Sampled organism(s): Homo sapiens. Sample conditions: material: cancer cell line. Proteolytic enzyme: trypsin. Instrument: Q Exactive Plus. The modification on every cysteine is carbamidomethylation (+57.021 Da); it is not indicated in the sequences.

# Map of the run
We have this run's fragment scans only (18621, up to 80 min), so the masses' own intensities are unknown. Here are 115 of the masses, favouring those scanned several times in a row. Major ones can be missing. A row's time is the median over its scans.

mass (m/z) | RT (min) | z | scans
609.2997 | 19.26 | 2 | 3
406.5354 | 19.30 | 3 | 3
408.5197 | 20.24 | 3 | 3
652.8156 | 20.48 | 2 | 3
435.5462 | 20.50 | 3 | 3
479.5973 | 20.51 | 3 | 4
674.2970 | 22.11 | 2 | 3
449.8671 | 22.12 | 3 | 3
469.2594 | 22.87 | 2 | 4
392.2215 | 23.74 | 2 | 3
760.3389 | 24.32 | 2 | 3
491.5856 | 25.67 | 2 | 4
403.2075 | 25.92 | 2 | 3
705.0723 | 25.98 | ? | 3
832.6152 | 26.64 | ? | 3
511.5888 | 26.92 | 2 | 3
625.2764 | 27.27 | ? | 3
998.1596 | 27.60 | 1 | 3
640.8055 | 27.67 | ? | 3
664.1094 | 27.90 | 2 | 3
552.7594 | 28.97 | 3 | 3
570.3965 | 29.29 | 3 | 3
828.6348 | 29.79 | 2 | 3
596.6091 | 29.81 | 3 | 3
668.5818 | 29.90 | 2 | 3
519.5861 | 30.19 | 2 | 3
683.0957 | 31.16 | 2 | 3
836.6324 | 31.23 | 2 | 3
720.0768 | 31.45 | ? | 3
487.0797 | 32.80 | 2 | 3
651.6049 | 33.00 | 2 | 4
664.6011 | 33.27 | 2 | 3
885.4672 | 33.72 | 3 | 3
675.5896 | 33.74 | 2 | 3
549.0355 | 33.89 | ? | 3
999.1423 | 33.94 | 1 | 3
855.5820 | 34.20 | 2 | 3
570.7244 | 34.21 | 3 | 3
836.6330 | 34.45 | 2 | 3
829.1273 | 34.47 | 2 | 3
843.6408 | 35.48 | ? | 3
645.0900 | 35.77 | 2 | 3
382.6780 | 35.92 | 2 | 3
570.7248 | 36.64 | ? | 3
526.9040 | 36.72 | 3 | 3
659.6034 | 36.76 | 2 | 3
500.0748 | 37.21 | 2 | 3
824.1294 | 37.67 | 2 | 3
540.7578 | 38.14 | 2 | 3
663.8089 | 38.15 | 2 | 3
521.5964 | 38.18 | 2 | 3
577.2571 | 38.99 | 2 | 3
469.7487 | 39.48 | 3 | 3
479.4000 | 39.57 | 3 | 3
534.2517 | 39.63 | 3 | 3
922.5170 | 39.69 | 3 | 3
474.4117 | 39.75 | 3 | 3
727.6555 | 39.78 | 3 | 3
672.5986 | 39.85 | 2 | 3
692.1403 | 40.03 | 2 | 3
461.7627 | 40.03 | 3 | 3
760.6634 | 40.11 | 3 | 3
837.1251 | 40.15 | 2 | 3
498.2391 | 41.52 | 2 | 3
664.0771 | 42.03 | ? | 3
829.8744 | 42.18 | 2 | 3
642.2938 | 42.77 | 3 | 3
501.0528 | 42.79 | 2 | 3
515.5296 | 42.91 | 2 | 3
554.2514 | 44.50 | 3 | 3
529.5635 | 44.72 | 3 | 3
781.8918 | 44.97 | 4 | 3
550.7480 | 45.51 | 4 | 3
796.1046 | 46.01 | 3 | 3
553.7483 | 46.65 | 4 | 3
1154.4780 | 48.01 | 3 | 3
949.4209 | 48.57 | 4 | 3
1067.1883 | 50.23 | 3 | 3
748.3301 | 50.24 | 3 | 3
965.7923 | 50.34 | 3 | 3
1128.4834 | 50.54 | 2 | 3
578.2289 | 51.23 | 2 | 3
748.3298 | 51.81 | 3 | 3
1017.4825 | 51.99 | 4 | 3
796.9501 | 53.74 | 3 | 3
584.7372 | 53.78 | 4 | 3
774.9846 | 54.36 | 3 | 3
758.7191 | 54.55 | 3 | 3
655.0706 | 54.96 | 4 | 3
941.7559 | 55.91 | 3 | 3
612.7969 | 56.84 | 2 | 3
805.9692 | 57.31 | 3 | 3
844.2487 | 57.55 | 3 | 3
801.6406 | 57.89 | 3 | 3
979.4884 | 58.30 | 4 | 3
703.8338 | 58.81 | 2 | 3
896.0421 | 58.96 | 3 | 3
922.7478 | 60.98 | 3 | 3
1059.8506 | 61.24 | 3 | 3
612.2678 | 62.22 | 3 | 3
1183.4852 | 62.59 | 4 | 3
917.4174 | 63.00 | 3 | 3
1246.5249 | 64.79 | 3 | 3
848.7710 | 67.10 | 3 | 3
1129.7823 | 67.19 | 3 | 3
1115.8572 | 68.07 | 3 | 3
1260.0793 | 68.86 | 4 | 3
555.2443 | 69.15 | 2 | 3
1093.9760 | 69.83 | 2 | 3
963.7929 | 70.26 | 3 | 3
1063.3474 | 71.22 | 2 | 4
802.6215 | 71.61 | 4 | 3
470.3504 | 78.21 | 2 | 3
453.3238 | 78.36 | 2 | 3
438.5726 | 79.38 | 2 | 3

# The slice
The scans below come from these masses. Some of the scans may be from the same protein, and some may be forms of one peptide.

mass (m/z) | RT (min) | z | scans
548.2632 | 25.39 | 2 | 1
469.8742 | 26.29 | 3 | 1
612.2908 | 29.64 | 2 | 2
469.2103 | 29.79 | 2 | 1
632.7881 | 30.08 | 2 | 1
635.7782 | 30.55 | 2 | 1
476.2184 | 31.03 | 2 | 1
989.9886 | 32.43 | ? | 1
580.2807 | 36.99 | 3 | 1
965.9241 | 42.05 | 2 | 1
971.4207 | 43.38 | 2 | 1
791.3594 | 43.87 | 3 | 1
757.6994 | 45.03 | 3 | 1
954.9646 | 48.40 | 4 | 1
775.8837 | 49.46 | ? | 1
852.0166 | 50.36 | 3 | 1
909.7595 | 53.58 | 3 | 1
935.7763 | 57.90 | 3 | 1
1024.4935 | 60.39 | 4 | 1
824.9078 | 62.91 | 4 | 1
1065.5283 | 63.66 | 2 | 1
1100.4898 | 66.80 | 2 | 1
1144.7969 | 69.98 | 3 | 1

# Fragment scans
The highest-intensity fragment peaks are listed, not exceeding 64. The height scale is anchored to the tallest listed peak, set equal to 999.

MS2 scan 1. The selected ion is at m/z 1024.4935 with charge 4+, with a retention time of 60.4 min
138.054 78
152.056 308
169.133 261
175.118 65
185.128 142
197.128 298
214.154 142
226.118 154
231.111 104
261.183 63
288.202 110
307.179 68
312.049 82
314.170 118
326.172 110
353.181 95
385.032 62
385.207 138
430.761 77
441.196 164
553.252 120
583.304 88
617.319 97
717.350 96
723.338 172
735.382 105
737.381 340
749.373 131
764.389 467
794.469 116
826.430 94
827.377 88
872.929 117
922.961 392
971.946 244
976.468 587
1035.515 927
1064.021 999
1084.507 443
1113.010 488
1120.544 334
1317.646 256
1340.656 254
Fragment ions:
- 175.118: y1
- 288.202: y2
- 617.319: y5
- 764.389: y6
- 976.468: y8
- 827.377: y14^2
- 971.946: y17^2
- 1084.507: y19^2
- 723.338: y19^3
- 1113.010: y20^2
- 185.128: b2
- 314.170: b3
- 385.207: b4
- 737.381: b8
- 922.961: y17-98^2
- 1035.515: y19-98^2
- 1064.021: y20-98^2
- 1340.656: y25-98^2
- 169.133: PV-28 internal
- 197.128: PV internal
- 226.118: PQ internal
- 326.172: PVE internal
- 353.181: APSP internal
- 441.196: PVED internal
Proposed sequence: LAEAPSPAPTPSPTPVEDLGPQTSTSPGRLS(+79.97)PDFAEELR [toss-up]; alternatively LAEAPSPAPTPSPTPVEDLGPQTSTS(+79.97)PGRLSPDFAEELR [toss-up]
Localization is not certain.

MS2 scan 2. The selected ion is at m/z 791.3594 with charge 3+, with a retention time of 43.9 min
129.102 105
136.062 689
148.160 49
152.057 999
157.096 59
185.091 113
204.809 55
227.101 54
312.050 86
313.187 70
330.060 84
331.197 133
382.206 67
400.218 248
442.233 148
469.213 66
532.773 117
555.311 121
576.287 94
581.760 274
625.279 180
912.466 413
Fragment ions:
- 331.197: y3
- 185.091: b2
- 442.233: b4
- 555.311: b5
- 912.466: b8
- 129.102: y1-18
- 313.187: y3-18
- 400.218: y4-98
- 581.760: y11-98^2
- 625.279: y12-98^2
- 157.096: a2
- 227.101: PE internal
Proposed sequence: SPEKIEEVLSPEGS(+79.97)PSKS(+79.97)PSK [toss-up]; alternatively SPEKIEEVLSPEGSPS(+79.97)KS(+79.97)PSK [long shot]; alternatively SPEKIEEVLS(+79.97)PEGSPSKS(+79.97)PSK [long shot]
Localization is not certain.

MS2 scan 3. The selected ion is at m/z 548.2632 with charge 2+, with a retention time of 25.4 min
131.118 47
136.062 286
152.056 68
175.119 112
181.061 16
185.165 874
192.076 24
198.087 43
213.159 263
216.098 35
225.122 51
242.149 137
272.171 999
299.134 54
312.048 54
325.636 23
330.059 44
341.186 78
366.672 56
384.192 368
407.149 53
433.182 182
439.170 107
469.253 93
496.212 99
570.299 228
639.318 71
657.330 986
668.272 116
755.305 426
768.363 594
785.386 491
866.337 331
Fragment ions:
- 175.119: y1
- 272.171: y2
- 439.170: y3
- 668.272: y5
- 755.305: y6
- 213.159: b2
- 469.253: y4-98
- 570.299: y5-98
- 325.636: y5-18^2
- 657.330: y6-98
- 785.386: y7-98
- 866.337: y7-17
- 433.182: y7-18^2
- 185.165: a2
- 198.087: QS-18 internal
- 216.098: QS internal
- 242.149: LQ internal
Proposed sequence: VLQSTQS(+79.97)PR [near certain]

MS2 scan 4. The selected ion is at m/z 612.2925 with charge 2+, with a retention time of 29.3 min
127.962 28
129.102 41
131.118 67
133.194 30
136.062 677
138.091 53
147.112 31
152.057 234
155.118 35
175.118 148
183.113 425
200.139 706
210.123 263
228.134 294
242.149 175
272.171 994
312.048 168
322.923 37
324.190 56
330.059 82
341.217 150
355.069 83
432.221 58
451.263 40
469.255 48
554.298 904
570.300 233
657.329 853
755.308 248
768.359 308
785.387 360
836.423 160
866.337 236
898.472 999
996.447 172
Against scan 3, the neutral mass is about 128.06 Da heavier. The peaks in common include that scan's y1, y2 and y6. Shifted by that mass: scan 3's b2 to 341.217 (b3 here).
Fragment ions:
- 175.118: y1
- 272.171: y2
- 755.308: y6
- 996.447: y8
- 228.134: b2
- 341.217: b3
- 469.255: y4-98
- 570.300: y5-98
- 657.329: y6-98
- 785.387: y7-98
- 866.337: y7-17
- 898.472: y8-98
- 210.123: b2-18
- 324.190: b3-17
- 451.263: b4-18
- 200.139: a2
- 242.149: LQ internal
Proposed sequence: QVLQSTQS(+79.97)PR [very likely]

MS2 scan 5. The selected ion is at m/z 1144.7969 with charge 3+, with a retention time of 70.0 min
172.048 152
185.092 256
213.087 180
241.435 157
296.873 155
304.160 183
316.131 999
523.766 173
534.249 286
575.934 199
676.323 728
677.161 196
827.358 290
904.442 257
Fragment ions:
- 304.160: y2
- 534.249: y4
- 676.323: y6
- 904.442: y8
- 185.092: b2
- 316.131: b3
Proposed sequence: (+42.01)-AAMAPGGSGSGGGVNPFLS(+79.97)DSDEDDDEVAATEER [long shot]; alternatively (+42.01)-AAMAPGGSGSGGGVNPFLSDS(+79.97)DEDDDEVAATEER [long shot]; alternatively (+42.01)-AAMAPGGS(+79.97)GSGGGVNPFLSDSDEDDDEVAATEER [long shot]; alternatively (+42.01)-AAMAPGGSGS(+79.97)GGGVNPFLSDSDEDDDEVAATEER [long shot]
Localization is not certain.

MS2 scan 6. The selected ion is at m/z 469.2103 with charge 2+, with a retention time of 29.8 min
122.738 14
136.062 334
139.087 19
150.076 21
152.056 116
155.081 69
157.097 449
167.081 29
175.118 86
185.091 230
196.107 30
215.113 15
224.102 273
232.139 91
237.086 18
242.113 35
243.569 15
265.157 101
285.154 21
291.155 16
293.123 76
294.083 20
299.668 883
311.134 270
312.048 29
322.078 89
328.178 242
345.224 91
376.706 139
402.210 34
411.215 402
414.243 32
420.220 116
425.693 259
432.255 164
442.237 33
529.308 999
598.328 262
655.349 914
Fragment ions:
- 175.118: y1
- 232.139: y2
- 345.224: y3
- 432.255: y4
- 529.308: y5
- 265.157: y5^2
- 425.693: y8^2
- 185.091: b2
- 242.113: b3
- 215.113: y2-17
- 414.243: y4-18
- 598.328: y6-98
- 299.668: y6-98^2
- 655.349: y7-98
- 328.178: y7-98^2
- 376.706: y8-98^2
- 167.081: b2-18
- 224.102: b3-18
- 311.134: b4-98
- 157.097: a2
- 420.220: p-98^2
- 155.081: PG internal
- 322.078: PGS(+79.97) internal
Proposed sequence: SPGS(+79.97)PSLGR [near certain]

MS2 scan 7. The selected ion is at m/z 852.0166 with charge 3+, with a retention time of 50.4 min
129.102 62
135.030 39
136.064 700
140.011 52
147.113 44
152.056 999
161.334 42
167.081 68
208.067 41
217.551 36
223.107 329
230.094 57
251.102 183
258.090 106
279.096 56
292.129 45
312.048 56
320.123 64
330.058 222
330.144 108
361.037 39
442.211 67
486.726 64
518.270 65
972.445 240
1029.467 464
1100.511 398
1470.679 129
Fragment ions:
- 147.113: y1
- 518.270: y4
- 972.445: y8
- 486.726: y8^2
- 1029.467: y9
- 1100.511: y10
- 1470.679: y13
- 251.102: b2
- 129.102: y1-18
- 320.123: b3-98
- 223.107: a2
- 230.094: PC-28 internal
- 258.090: PC internal
- 279.096: YD internal
- 292.129: YQ internal
- 442.211: PCLA internal
Proposed sequence: SYS(+79.97)PYDYQPCLAGPNQDFHSK [likely]; alternatively SYSPY(+79.97)DYQPCLAGPNQDFHSK [long shot]; alternatively SYSPYDY(+79.97)QPCLAGPNQDFHSK [long shot]
Localization is not certain.

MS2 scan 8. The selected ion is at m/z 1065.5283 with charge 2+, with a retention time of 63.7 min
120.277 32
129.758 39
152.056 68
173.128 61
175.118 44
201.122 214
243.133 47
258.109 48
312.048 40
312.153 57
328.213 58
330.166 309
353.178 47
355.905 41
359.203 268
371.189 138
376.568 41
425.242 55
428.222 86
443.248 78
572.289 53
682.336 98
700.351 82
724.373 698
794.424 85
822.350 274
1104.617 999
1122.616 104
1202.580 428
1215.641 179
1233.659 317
Fragment ions:
- 175.118: y1
- 359.203: y3
- 822.350: y7
- 1202.580: y11
- 201.122: b2
- 330.166: b3
- 443.248: b4
- 700.351: b6
- 428.222: y4-98
- 724.373: y7-98
- 1104.617: y11-98
- 1233.659: y12-98
- 312.153: b3-18
- 425.242: b4-18
- 682.336: b6-18
- 173.128: a2
- 243.133: LE internal
- 258.109: QE internal
- 353.178: ELQ-18 internal
- 371.189: ELQ internal
Proposed sequence: SLELQEVEPLGLPQAS(+79.97)PSR [near certain]

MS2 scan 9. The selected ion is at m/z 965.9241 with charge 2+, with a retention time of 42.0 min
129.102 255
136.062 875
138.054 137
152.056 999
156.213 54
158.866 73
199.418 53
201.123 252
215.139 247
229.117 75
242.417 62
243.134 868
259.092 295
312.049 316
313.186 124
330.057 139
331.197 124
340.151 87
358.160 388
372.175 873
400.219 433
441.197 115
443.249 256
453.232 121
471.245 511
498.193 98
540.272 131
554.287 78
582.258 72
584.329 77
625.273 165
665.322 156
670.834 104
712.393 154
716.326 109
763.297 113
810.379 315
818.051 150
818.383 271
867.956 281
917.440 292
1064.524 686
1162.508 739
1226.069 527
Fragment ions:
- 331.197: y3
- 498.193: y4
- 810.379: y7
- 243.134: b2
- 372.175: b3
- 471.245: b4
- 584.329: b5
- 129.102: y1-18
- 313.186: y3-18
- 400.219: y4-98
- 712.393: y7-98
- 1162.508: y11-98
- 625.273: y12-98^2
- 453.232: b4-18
- 215.139: a2
- 443.249: a4
- 340.151: EEV-18 internal
- 358.160: EEV internal
Proposed sequence: IEEVLSPEGS(+79.97)PSKS(+79.97)PSK [very likely]

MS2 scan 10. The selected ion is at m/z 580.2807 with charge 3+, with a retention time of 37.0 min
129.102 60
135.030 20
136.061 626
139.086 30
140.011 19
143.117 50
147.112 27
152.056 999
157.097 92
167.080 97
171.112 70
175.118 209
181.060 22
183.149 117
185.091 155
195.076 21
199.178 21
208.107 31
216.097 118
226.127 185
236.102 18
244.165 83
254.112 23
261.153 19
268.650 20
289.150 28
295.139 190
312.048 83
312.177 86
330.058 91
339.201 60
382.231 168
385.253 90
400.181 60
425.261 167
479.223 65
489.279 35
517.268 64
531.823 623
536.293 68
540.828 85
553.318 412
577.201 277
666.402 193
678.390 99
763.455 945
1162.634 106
Fragment ions:
- 175.118: y1
- 312.177: y2
- 425.261: y3
- 553.318: y4
- 666.402: y5
- 763.455: y6
- 382.231: y6^2
- 1162.634: y10
- 185.091: b2
- 577.201: b5
- 536.293: y4-17
- 268.650: y4-17^2
- 167.080: b2-18
- 254.112: b3-98
- 479.223: b5-98
- 157.097: a2
- 216.097: SQ internal
- 339.201: QPL internal
- 400.181: QPSS internal
Proposed sequence: SPS(+79.97)PQPSSQPLQIHR [likely]; alternatively S(+79.97)PSPQPSSQPLQIHR [long shot]
Localization is not certain.

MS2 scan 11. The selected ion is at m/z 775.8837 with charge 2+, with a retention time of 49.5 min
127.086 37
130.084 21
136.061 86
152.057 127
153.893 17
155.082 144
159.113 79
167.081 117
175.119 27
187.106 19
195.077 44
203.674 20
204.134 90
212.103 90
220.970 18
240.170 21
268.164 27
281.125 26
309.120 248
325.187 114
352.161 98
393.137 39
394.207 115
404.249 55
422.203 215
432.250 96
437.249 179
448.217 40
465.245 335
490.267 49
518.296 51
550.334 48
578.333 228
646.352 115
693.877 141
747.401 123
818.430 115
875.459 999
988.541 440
Fragment ions:
- 204.134: y2
- 404.249: y4
- 518.296: y5
- 646.352: y7
- 747.401: y8
- 818.430: y9
- 875.459: y10
- 988.541: y11
- 130.084: y1-17
- 187.106: y2-17
- 352.161: b4-98
- 465.245: b5-98
- 578.333: b6-98
- 212.103: PN internal
- 325.187: PNL internal
Proposed sequence: AS(+79.97)PNLIGATGANSLGK [near certain]

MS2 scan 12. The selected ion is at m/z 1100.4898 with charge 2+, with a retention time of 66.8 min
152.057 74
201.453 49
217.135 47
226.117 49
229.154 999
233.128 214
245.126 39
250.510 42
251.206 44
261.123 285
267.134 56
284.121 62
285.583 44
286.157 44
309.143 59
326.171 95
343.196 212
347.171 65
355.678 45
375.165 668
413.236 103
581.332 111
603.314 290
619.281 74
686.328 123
Fragment ions:
- 229.154: y2
- 343.196: y3
- 603.314: y5
- 286.157: b2
- 686.328: b5
- 326.171: y3-17
- 217.135: PF-28 internal
- 233.128: PY-28 internal
- 245.126: PF internal
- 261.123: PY internal
- 375.165: PYN internal
Proposed sequence: VWEDRPSSAGST(+79.97)PFPYNPL [toss-up]; alternatively VWEDRPSSAGS(+79.97)TPFPYNPL [long shot]; alternatively VWEDRPS(+79.97)SAGSTPFPYNPL [long shot]; alternatively VWEDRPSS(+79.97)AGSTPFPYNPL [long shot]
Localization is not certain.

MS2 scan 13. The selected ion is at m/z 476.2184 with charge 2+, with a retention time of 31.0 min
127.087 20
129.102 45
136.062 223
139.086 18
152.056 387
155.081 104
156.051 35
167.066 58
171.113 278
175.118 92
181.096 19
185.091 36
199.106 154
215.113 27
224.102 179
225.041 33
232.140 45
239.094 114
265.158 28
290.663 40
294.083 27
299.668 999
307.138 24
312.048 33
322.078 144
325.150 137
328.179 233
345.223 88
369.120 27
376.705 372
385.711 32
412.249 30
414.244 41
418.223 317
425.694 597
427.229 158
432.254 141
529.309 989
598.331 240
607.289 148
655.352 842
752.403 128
Fragment ions:
- 175.118: y1
- 232.140: y2
- 345.223: y3
- 432.254: y4
- 529.309: y5
- 265.158: y5^2
- 425.694: y8^2
- 199.106: b2
- 215.113: y2-17
- 414.244: y4-18
- 598.331: y6-98
- 299.668: y6-98^2
- 655.352: y7-98
- 328.179: y7-98^2
- 752.403: y8-98
- 376.705: y8-98^2
- 181.096: b2-18
- 325.150: b4-98
- 171.113: a2
- 427.229: p-98^2
- 127.087: PG-28 internal
- 155.081: PG internal
- 185.091: PS internal
- 322.078: PGS(+79.97) internal
Proposed sequence: TPGS(+79.97)PSLGR [near certain]

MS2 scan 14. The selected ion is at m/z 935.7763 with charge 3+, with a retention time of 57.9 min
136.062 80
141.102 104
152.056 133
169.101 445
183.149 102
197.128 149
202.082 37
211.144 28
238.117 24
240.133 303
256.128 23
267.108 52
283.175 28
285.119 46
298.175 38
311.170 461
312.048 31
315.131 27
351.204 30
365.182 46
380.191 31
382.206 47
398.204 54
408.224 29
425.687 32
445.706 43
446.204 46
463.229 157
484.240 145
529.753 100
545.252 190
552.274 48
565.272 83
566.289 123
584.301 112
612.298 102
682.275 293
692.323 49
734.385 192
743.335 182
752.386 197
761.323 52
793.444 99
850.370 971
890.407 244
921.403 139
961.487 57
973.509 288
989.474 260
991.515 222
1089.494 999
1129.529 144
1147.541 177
Fragment ions:
- 682.275: y6
- 850.370: y8
- 425.687: y8^2
- 921.403: y9
- 1089.494: y11
- 545.252: y11^2
- 211.144: b2
- 298.175: b3
- 484.240: b5
- 612.298: b6
- 743.335: b7
- 890.407: b8
- 989.474: b9
- 1147.541: b11
- 584.301: y6-98
- 752.386: y8-98
- 991.515: y11-98
- 351.204: b4-18
- 1129.529: b11-18
- 183.149: a2
- 197.128: PV internal
- 202.082: NS internal
- 238.117: SAP-18 internal
- 240.133: APA internal
- 256.128: SAP internal
- 311.170: PVN internal
- 315.131: ADQ internal
- 382.206: APVN internal
- 398.204: PVNS internal
- 408.224: PAAPA internal
Proposed sequence: PISADQMFVSAPVNSTAPAAPAPSSS(+79.97)PK [likely]; alternatively PISADQMFVSAPVNSTAPAAPAPSS(+79.97)SPK [long shot]; alternatively PISADQMFVSAPVNSTAPAAPAPS(+79.97)SSPK [long shot]
Localization is not certain.

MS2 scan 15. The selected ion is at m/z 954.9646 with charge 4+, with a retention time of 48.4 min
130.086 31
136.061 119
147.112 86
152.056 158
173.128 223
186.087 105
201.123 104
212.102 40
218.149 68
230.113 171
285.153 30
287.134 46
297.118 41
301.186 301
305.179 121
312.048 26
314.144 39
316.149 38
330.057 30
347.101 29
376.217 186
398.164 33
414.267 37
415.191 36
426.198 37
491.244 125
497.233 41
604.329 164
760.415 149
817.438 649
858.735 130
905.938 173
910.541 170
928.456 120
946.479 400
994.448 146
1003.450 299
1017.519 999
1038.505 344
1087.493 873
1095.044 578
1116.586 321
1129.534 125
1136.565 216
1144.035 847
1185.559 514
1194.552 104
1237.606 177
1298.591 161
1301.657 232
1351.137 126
Fragment ions:
- 147.112: y1
- 218.149: y2
- 305.179: y3
- 376.217: y4
- 491.244: y5
- 604.329: y6
- 760.415: y8
- 817.438: y9
- 946.479: y10
- 1017.519: y11
- 1116.586: y12
- 1301.657: y14
- 201.123: b2
- 316.149: b3
- 1003.450: b20^2
- 1087.493: b22^2
- 1144.035: b23^2
- 1194.552: b24^2
- 1351.137: b27^2
- 130.086: y1-17
- 426.198: b5-18
- 497.233: b6-18
- 1298.591: b14-98
- 994.448: b20-18^2
- 1038.505: b22-98^2
- 1095.044: b23-98^2
- 1185.559: b24-18^2
- 173.128: a2
- 186.087: QG internal
- 212.102: TQ-18 internal
- 230.113: TQ internal
- 285.153: GQV internal
- 287.134: TQG internal
- 314.144: QGQ internal
- 415.191: TQGQ internal
Proposed sequence: SLDGAAAVDSADRS(+79.97)PRPTSAPAITQGQVAEGGVLDASAK [likely]; alternatively SLDGAAAVDS(+79.97)ADRSPRPTSAPAITQGQVAEGGVLDASAK [long shot]; alternatively SLDGAAAVDSADRSPRPTS(+79.97)APAITQGQVAEGGVLDASAK [long shot]; alternatively SLDGAAAVDSADRSPRPT(+79.97)SAPAITQGQVAEGGVLDASAK [long shot]
Localization is not certain.

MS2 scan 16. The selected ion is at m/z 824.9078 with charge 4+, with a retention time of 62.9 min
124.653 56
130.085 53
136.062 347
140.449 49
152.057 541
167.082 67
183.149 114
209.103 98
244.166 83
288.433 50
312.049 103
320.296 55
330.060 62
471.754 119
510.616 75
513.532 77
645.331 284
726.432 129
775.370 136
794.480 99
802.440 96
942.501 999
Fragment ions:
- 645.331: y5
- 942.501: y8
- 471.754: y8^2
- 209.103: b2
Proposed sequence: AHLESLVASRPS(+79.97)PQPLAET(+79.97)PIPSLPEFPR [long shot]; alternatively AHLES(+79.97)LVASRPSPQPLAET(+79.97)PIPSLPEFPR [long shot]; alternatively AHLES(+79.97)LVASRPS(+79.97)PQPLAETPIPSLPEFPR [long shot]; alternatively AHLESLVAS(+79.97)RPSPQPLAET(+79.97)PIPSLPEFPR [long shot]
Localization is not certain.

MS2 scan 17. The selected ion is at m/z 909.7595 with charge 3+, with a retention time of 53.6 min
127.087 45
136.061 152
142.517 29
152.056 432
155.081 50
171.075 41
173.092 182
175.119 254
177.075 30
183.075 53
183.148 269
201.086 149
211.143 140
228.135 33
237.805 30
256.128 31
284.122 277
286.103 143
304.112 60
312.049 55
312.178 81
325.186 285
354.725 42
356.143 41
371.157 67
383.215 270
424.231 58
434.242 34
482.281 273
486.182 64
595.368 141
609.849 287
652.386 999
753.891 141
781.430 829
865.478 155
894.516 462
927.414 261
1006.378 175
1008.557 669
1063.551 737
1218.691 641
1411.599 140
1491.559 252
Fragment ions:
- 175.119: y1
- 312.178: y2
- 383.215: y3
- 482.281: y4
- 595.368: y5
- 652.386: y6
- 781.430: y7
- 894.516: y8
- 1008.557: y9
- 1218.691: y11
- 609.849: y11^2
- 201.086: b2
- 1063.551: y19-98^2
- 183.075: b2-18
- 284.122: b3-18
- 371.157: b4-18
- 486.182: b5-18
- 927.414: b9-98
- 1411.599: b13-98
- 1491.559: b13-18
- 173.092: a2
- 183.148: PL-28 internal
- 211.143: PL internal
- 228.135: LN internal
- 286.103: TSD-18 internal
- 304.112: TSD internal
- 325.186: PLN internal
- 356.143: PEE internal
Proposed sequence: EATSDPSRT(+79.97)PEEEPLNLEGLVAHR [likely]; alternatively EATSDPS(+79.97)RTPEEEPLNLEGLVAHR [long shot]
Localization is not certain.

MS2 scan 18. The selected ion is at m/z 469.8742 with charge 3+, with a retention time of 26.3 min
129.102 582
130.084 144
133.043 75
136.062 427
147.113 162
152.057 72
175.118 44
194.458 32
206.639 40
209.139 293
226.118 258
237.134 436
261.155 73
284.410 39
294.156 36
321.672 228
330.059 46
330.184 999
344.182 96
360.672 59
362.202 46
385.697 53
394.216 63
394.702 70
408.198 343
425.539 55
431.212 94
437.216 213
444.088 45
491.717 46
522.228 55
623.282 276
Fragment ions:
- 147.113: y1
- 261.155: y2
- 362.202: y3
- 522.228: y4
- 623.282: y5
- 360.672: y6^2
- 237.134: b2
- 294.156: b3
- 408.198: b4
- 129.102: y1-18
- 130.084: y1-17
- 344.182: b7-98^2
- 394.702: b8-98^2
- 209.139: a2
- 437.216: p-98^3
- 133.043: imm. C(cam)
Proposed sequence: HVGNIS(+79.97)PTCTNK [near certain]

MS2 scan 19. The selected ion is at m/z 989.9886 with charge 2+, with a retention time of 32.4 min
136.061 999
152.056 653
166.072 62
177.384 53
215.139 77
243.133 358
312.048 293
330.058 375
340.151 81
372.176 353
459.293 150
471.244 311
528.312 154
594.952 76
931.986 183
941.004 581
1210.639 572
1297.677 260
Relative to scan 9, this peptide measures about 48.13 Da heavier. Shared peaks include scan 9's b2, b3 and b4.
Fragment ions:
- 459.293: y4
- 243.133: b2
- 372.176: b3
- 471.244: b4
- 528.312: y5-98
- 1210.639: y12-98
- 1297.677: y13-98
- 215.139: a2
- 941.004: p-98^2
Proposed sequence: IEEVLSPEGSPSKS(+79.97)PSKK [likely]; alternatively IEEVLSPEGSPS(+79.97)KSPSKK [long shot]
Localization is not certain.

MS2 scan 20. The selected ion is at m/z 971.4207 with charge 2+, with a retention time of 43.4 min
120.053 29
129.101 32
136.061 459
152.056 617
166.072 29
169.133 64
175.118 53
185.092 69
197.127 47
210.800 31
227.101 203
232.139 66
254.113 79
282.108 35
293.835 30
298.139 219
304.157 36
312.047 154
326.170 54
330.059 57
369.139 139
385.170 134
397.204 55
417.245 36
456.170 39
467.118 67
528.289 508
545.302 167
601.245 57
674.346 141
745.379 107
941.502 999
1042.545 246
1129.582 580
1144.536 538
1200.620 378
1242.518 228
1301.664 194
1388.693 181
Fragment ions:
- 175.118: y1
- 304.157: y2
- 417.245: y3
- 545.302: y4
- 674.346: y5
- 745.379: y6
- 941.502: y8
- 1042.545: y9
- 1129.582: y10
- 1200.620: y11
- 1301.664: y12
- 1388.693: y13
- 185.092: b2
- 467.118: b4
- 254.113: b3-98
- 369.139: b4-98
- 456.170: b5-98
- 169.133: PV-28 internal
- 197.127: PV internal
- 397.204: PVAE internal
Proposed sequence: SPS(+79.97)DSSTASTPVAEQIER [likely]; alternatively S(+79.97)PSDSSTASTPVAEQIER [long shot]
Localization is not certain.

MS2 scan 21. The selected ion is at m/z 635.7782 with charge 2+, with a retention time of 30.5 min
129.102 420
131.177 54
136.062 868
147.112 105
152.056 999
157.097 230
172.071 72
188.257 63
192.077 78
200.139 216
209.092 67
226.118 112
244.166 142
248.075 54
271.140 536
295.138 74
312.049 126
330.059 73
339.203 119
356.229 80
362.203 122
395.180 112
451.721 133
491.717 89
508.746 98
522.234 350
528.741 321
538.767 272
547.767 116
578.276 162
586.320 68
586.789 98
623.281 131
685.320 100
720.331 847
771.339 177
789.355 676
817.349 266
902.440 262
Relative to scan 18, the neutral mass is about 137.06 Da lighter. Shared peaks include scan 18's y1, y3, y4 and y5. Moved by the same mass: that scan's b3 to 157.097 (b2 here), b4 to 271.140 (b3 here).
Fragment ions:
- 147.112: y1
- 362.203: y3
- 522.234: y4
- 623.281: y5
- 720.331: y6
- 157.097: b2
- 271.140: b3
- 789.355: y7-98
- 395.180: y7-98^2
- 902.440: y8-98
- 451.721: y8-98^2
- 508.746: y9-98^2
- 129.102: a2
- 586.789: p-98^2
- 172.071: GN internal
Proposed sequence: VGNIS(+79.97)PTCTNK [near certain]

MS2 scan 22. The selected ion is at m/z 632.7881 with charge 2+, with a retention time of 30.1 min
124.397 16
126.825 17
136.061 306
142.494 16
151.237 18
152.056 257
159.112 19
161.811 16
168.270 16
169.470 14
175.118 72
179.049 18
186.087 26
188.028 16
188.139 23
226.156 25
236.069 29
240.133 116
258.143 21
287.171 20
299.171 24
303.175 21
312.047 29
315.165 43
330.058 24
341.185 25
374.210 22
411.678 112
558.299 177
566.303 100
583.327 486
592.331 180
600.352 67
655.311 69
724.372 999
Fragment ions:
- 175.118: y1
- 303.175: y2
- 374.210: y3
- 558.299: y5
- 411.678: y7^2
- 258.143: b3
- 315.165: b4
- 724.372: y7-98
- 240.133: b3-18
- 287.171: a4
- 186.087: GQ internal
- 299.171: LGQ internal
Proposed sequence: GSLGQPS(+79.97)PSAQR [near certain]

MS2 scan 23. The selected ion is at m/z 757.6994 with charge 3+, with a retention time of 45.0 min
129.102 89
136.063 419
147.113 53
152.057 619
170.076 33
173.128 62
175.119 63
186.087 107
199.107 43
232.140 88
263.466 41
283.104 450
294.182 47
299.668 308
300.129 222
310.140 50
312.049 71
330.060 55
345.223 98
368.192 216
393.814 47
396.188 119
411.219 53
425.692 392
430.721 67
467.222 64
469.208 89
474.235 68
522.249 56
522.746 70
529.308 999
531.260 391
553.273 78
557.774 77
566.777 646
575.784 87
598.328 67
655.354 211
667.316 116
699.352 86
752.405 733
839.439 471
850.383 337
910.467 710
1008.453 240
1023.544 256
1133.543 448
Relative to scan 6, this peptide measures about 1333.67 Da heavier. Recurring here: scan 6's y1, y2, y3, y5 and y8^2.
Fragment ions:
- 175.119: y1
- 232.140: y2
- 345.223: y3
- 529.308: y5
- 850.383: y8
- 425.692: y8^2
- 469.208: y9^2
- 1008.453: y10
- 186.087: b2
- 300.129: b3
- 575.784: b12^2
- 598.328: y6-98
- 299.668: y6-98^2
- 655.354: y7-98
- 752.405: y8-98
- 839.439: y9-98
- 910.467: y10-98
- 1023.544: y11-98
- 283.104: b3-17
- 396.188: b4-17
- 467.222: b5-17
- 553.273: b6-18
- 430.721: b9-18^2
- 474.235: b10-18^2
- 531.260: b11-18^2
- 1133.543: b12-17
- 566.777: b12-18^2
Proposed sequence: QGNLASGLHSNAIASPGS(+79.97)PSLGR [near certain]

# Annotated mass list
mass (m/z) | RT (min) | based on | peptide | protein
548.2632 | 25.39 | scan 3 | VLQSTQS(+79.97)PR | PALM2AKAP2
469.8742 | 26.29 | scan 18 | HVGNIS(+79.97)PTCTNK | RBM4
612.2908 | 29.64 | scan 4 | QVLQSTQS(+79.97)PR | PALM2AKAP2
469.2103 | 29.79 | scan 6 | SPGS(+79.97)PSLGR | TNS1
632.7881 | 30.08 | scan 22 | GSLGQPS(+79.97)PSAQR | TNS1
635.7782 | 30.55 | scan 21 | VGNIS(+79.97)PTCTNK | RBM4
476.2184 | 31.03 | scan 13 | TPGS(+79.97)PSLGR | TNS1
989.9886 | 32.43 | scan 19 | IEEVLSPEGSPSKS(+79.97)PSKK (site uncertain) | ADD3
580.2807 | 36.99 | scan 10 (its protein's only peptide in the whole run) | SPS(+79.97)PQPSSQPLQIHR (site uncertain) | EML4 (rests on one peptide)
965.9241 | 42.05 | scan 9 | IEEVLSPEGS(+79.97)PSKS(+79.97)PSK | ADD3
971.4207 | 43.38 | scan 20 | SPS(+79.97)DSSTASTPVAEQIER (site uncertain) | DBN1
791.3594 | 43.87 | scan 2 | SPEKIEEVLSPEGS(+79.97)PSKS(+79.97)PSK (site uncertain) | ADD3
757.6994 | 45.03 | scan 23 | QGNLASGLHSNAIASPGS(+79.97)PSLGR | TNS1
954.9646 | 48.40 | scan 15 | SLDGAAAVDSADRS(+79.97)PRPTSAPAITQGQVAEGGVLDASAK (site uncertain) | EPB41
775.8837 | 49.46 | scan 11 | AS(+79.97)PNLIGATGANSLGK | MEF2A
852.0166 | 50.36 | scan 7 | SYS(+79.97)PYDYQPCLAGPNQDFHSK (site uncertain) | TNS1
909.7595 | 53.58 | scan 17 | EATSDPSRT(+79.97)PEEEPLNLEGLVAHR (site uncertain) | TNS1
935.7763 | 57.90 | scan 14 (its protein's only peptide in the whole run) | PISADQMFVSAPVNSTAPAAPAPSSS(+79.97)PK (site uncertain) | ZNF592 (rests on one peptide)
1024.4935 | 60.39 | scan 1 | LAEAPSPAPTPSPTPVEDLGPQTSTSPGRLS(+79.97)PDFAEELR (only a guess) | a variant or close relative of SCRIB, if the peptide is right
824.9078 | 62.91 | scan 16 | AHLESLVASRPS(+79.97)PQPLAET(+79.97)PIPSLPEFPR (only a guess) | TNS1, if the peptide is right
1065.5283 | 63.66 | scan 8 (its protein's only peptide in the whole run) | SLELQEVEPLGLPQAS(+79.97)PSR | EDC4 (rests on one peptide)
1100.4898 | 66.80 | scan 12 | VWEDRPSSAGST(+79.97)PFPYNPL (site uncertain) | NCOR2
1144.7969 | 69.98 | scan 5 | (+42.01)-AAMAPGGSGSGGGVNPFLS(+79.97)DSDEDDDEVAATEER (only a guess) | RELCH, if the peptide is right

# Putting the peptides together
- Scans 2, 9 and 19: 3 peptides of Gamma-adducin (ADD3, Q9UEY8). These scans cover residues 664-685 of its 706 residues.
- Scans 3 and 4: 2 peptides of PALM2-AKAP2 fusion protein (PALM2AKAP2, Q9Y2D5). These scans cover residues 972-981 of its 1103 residues.
- Scans 6, 7, 13, 17, 22 and 23: 6 peptides of Tensin-1 (TNS1, Q9HBL0). These scans cover residues 917-937, 977-1000, 1222-1233, 1370-1378 and 1384-1406 of its 1839 residues. Scan 16 may belong here too.
- Scans 18 and 21: 2 peptides of RNA-binding protein 4 (RBM4, Q9BWF3). These scans cover residues 81-92 of its 364 residues.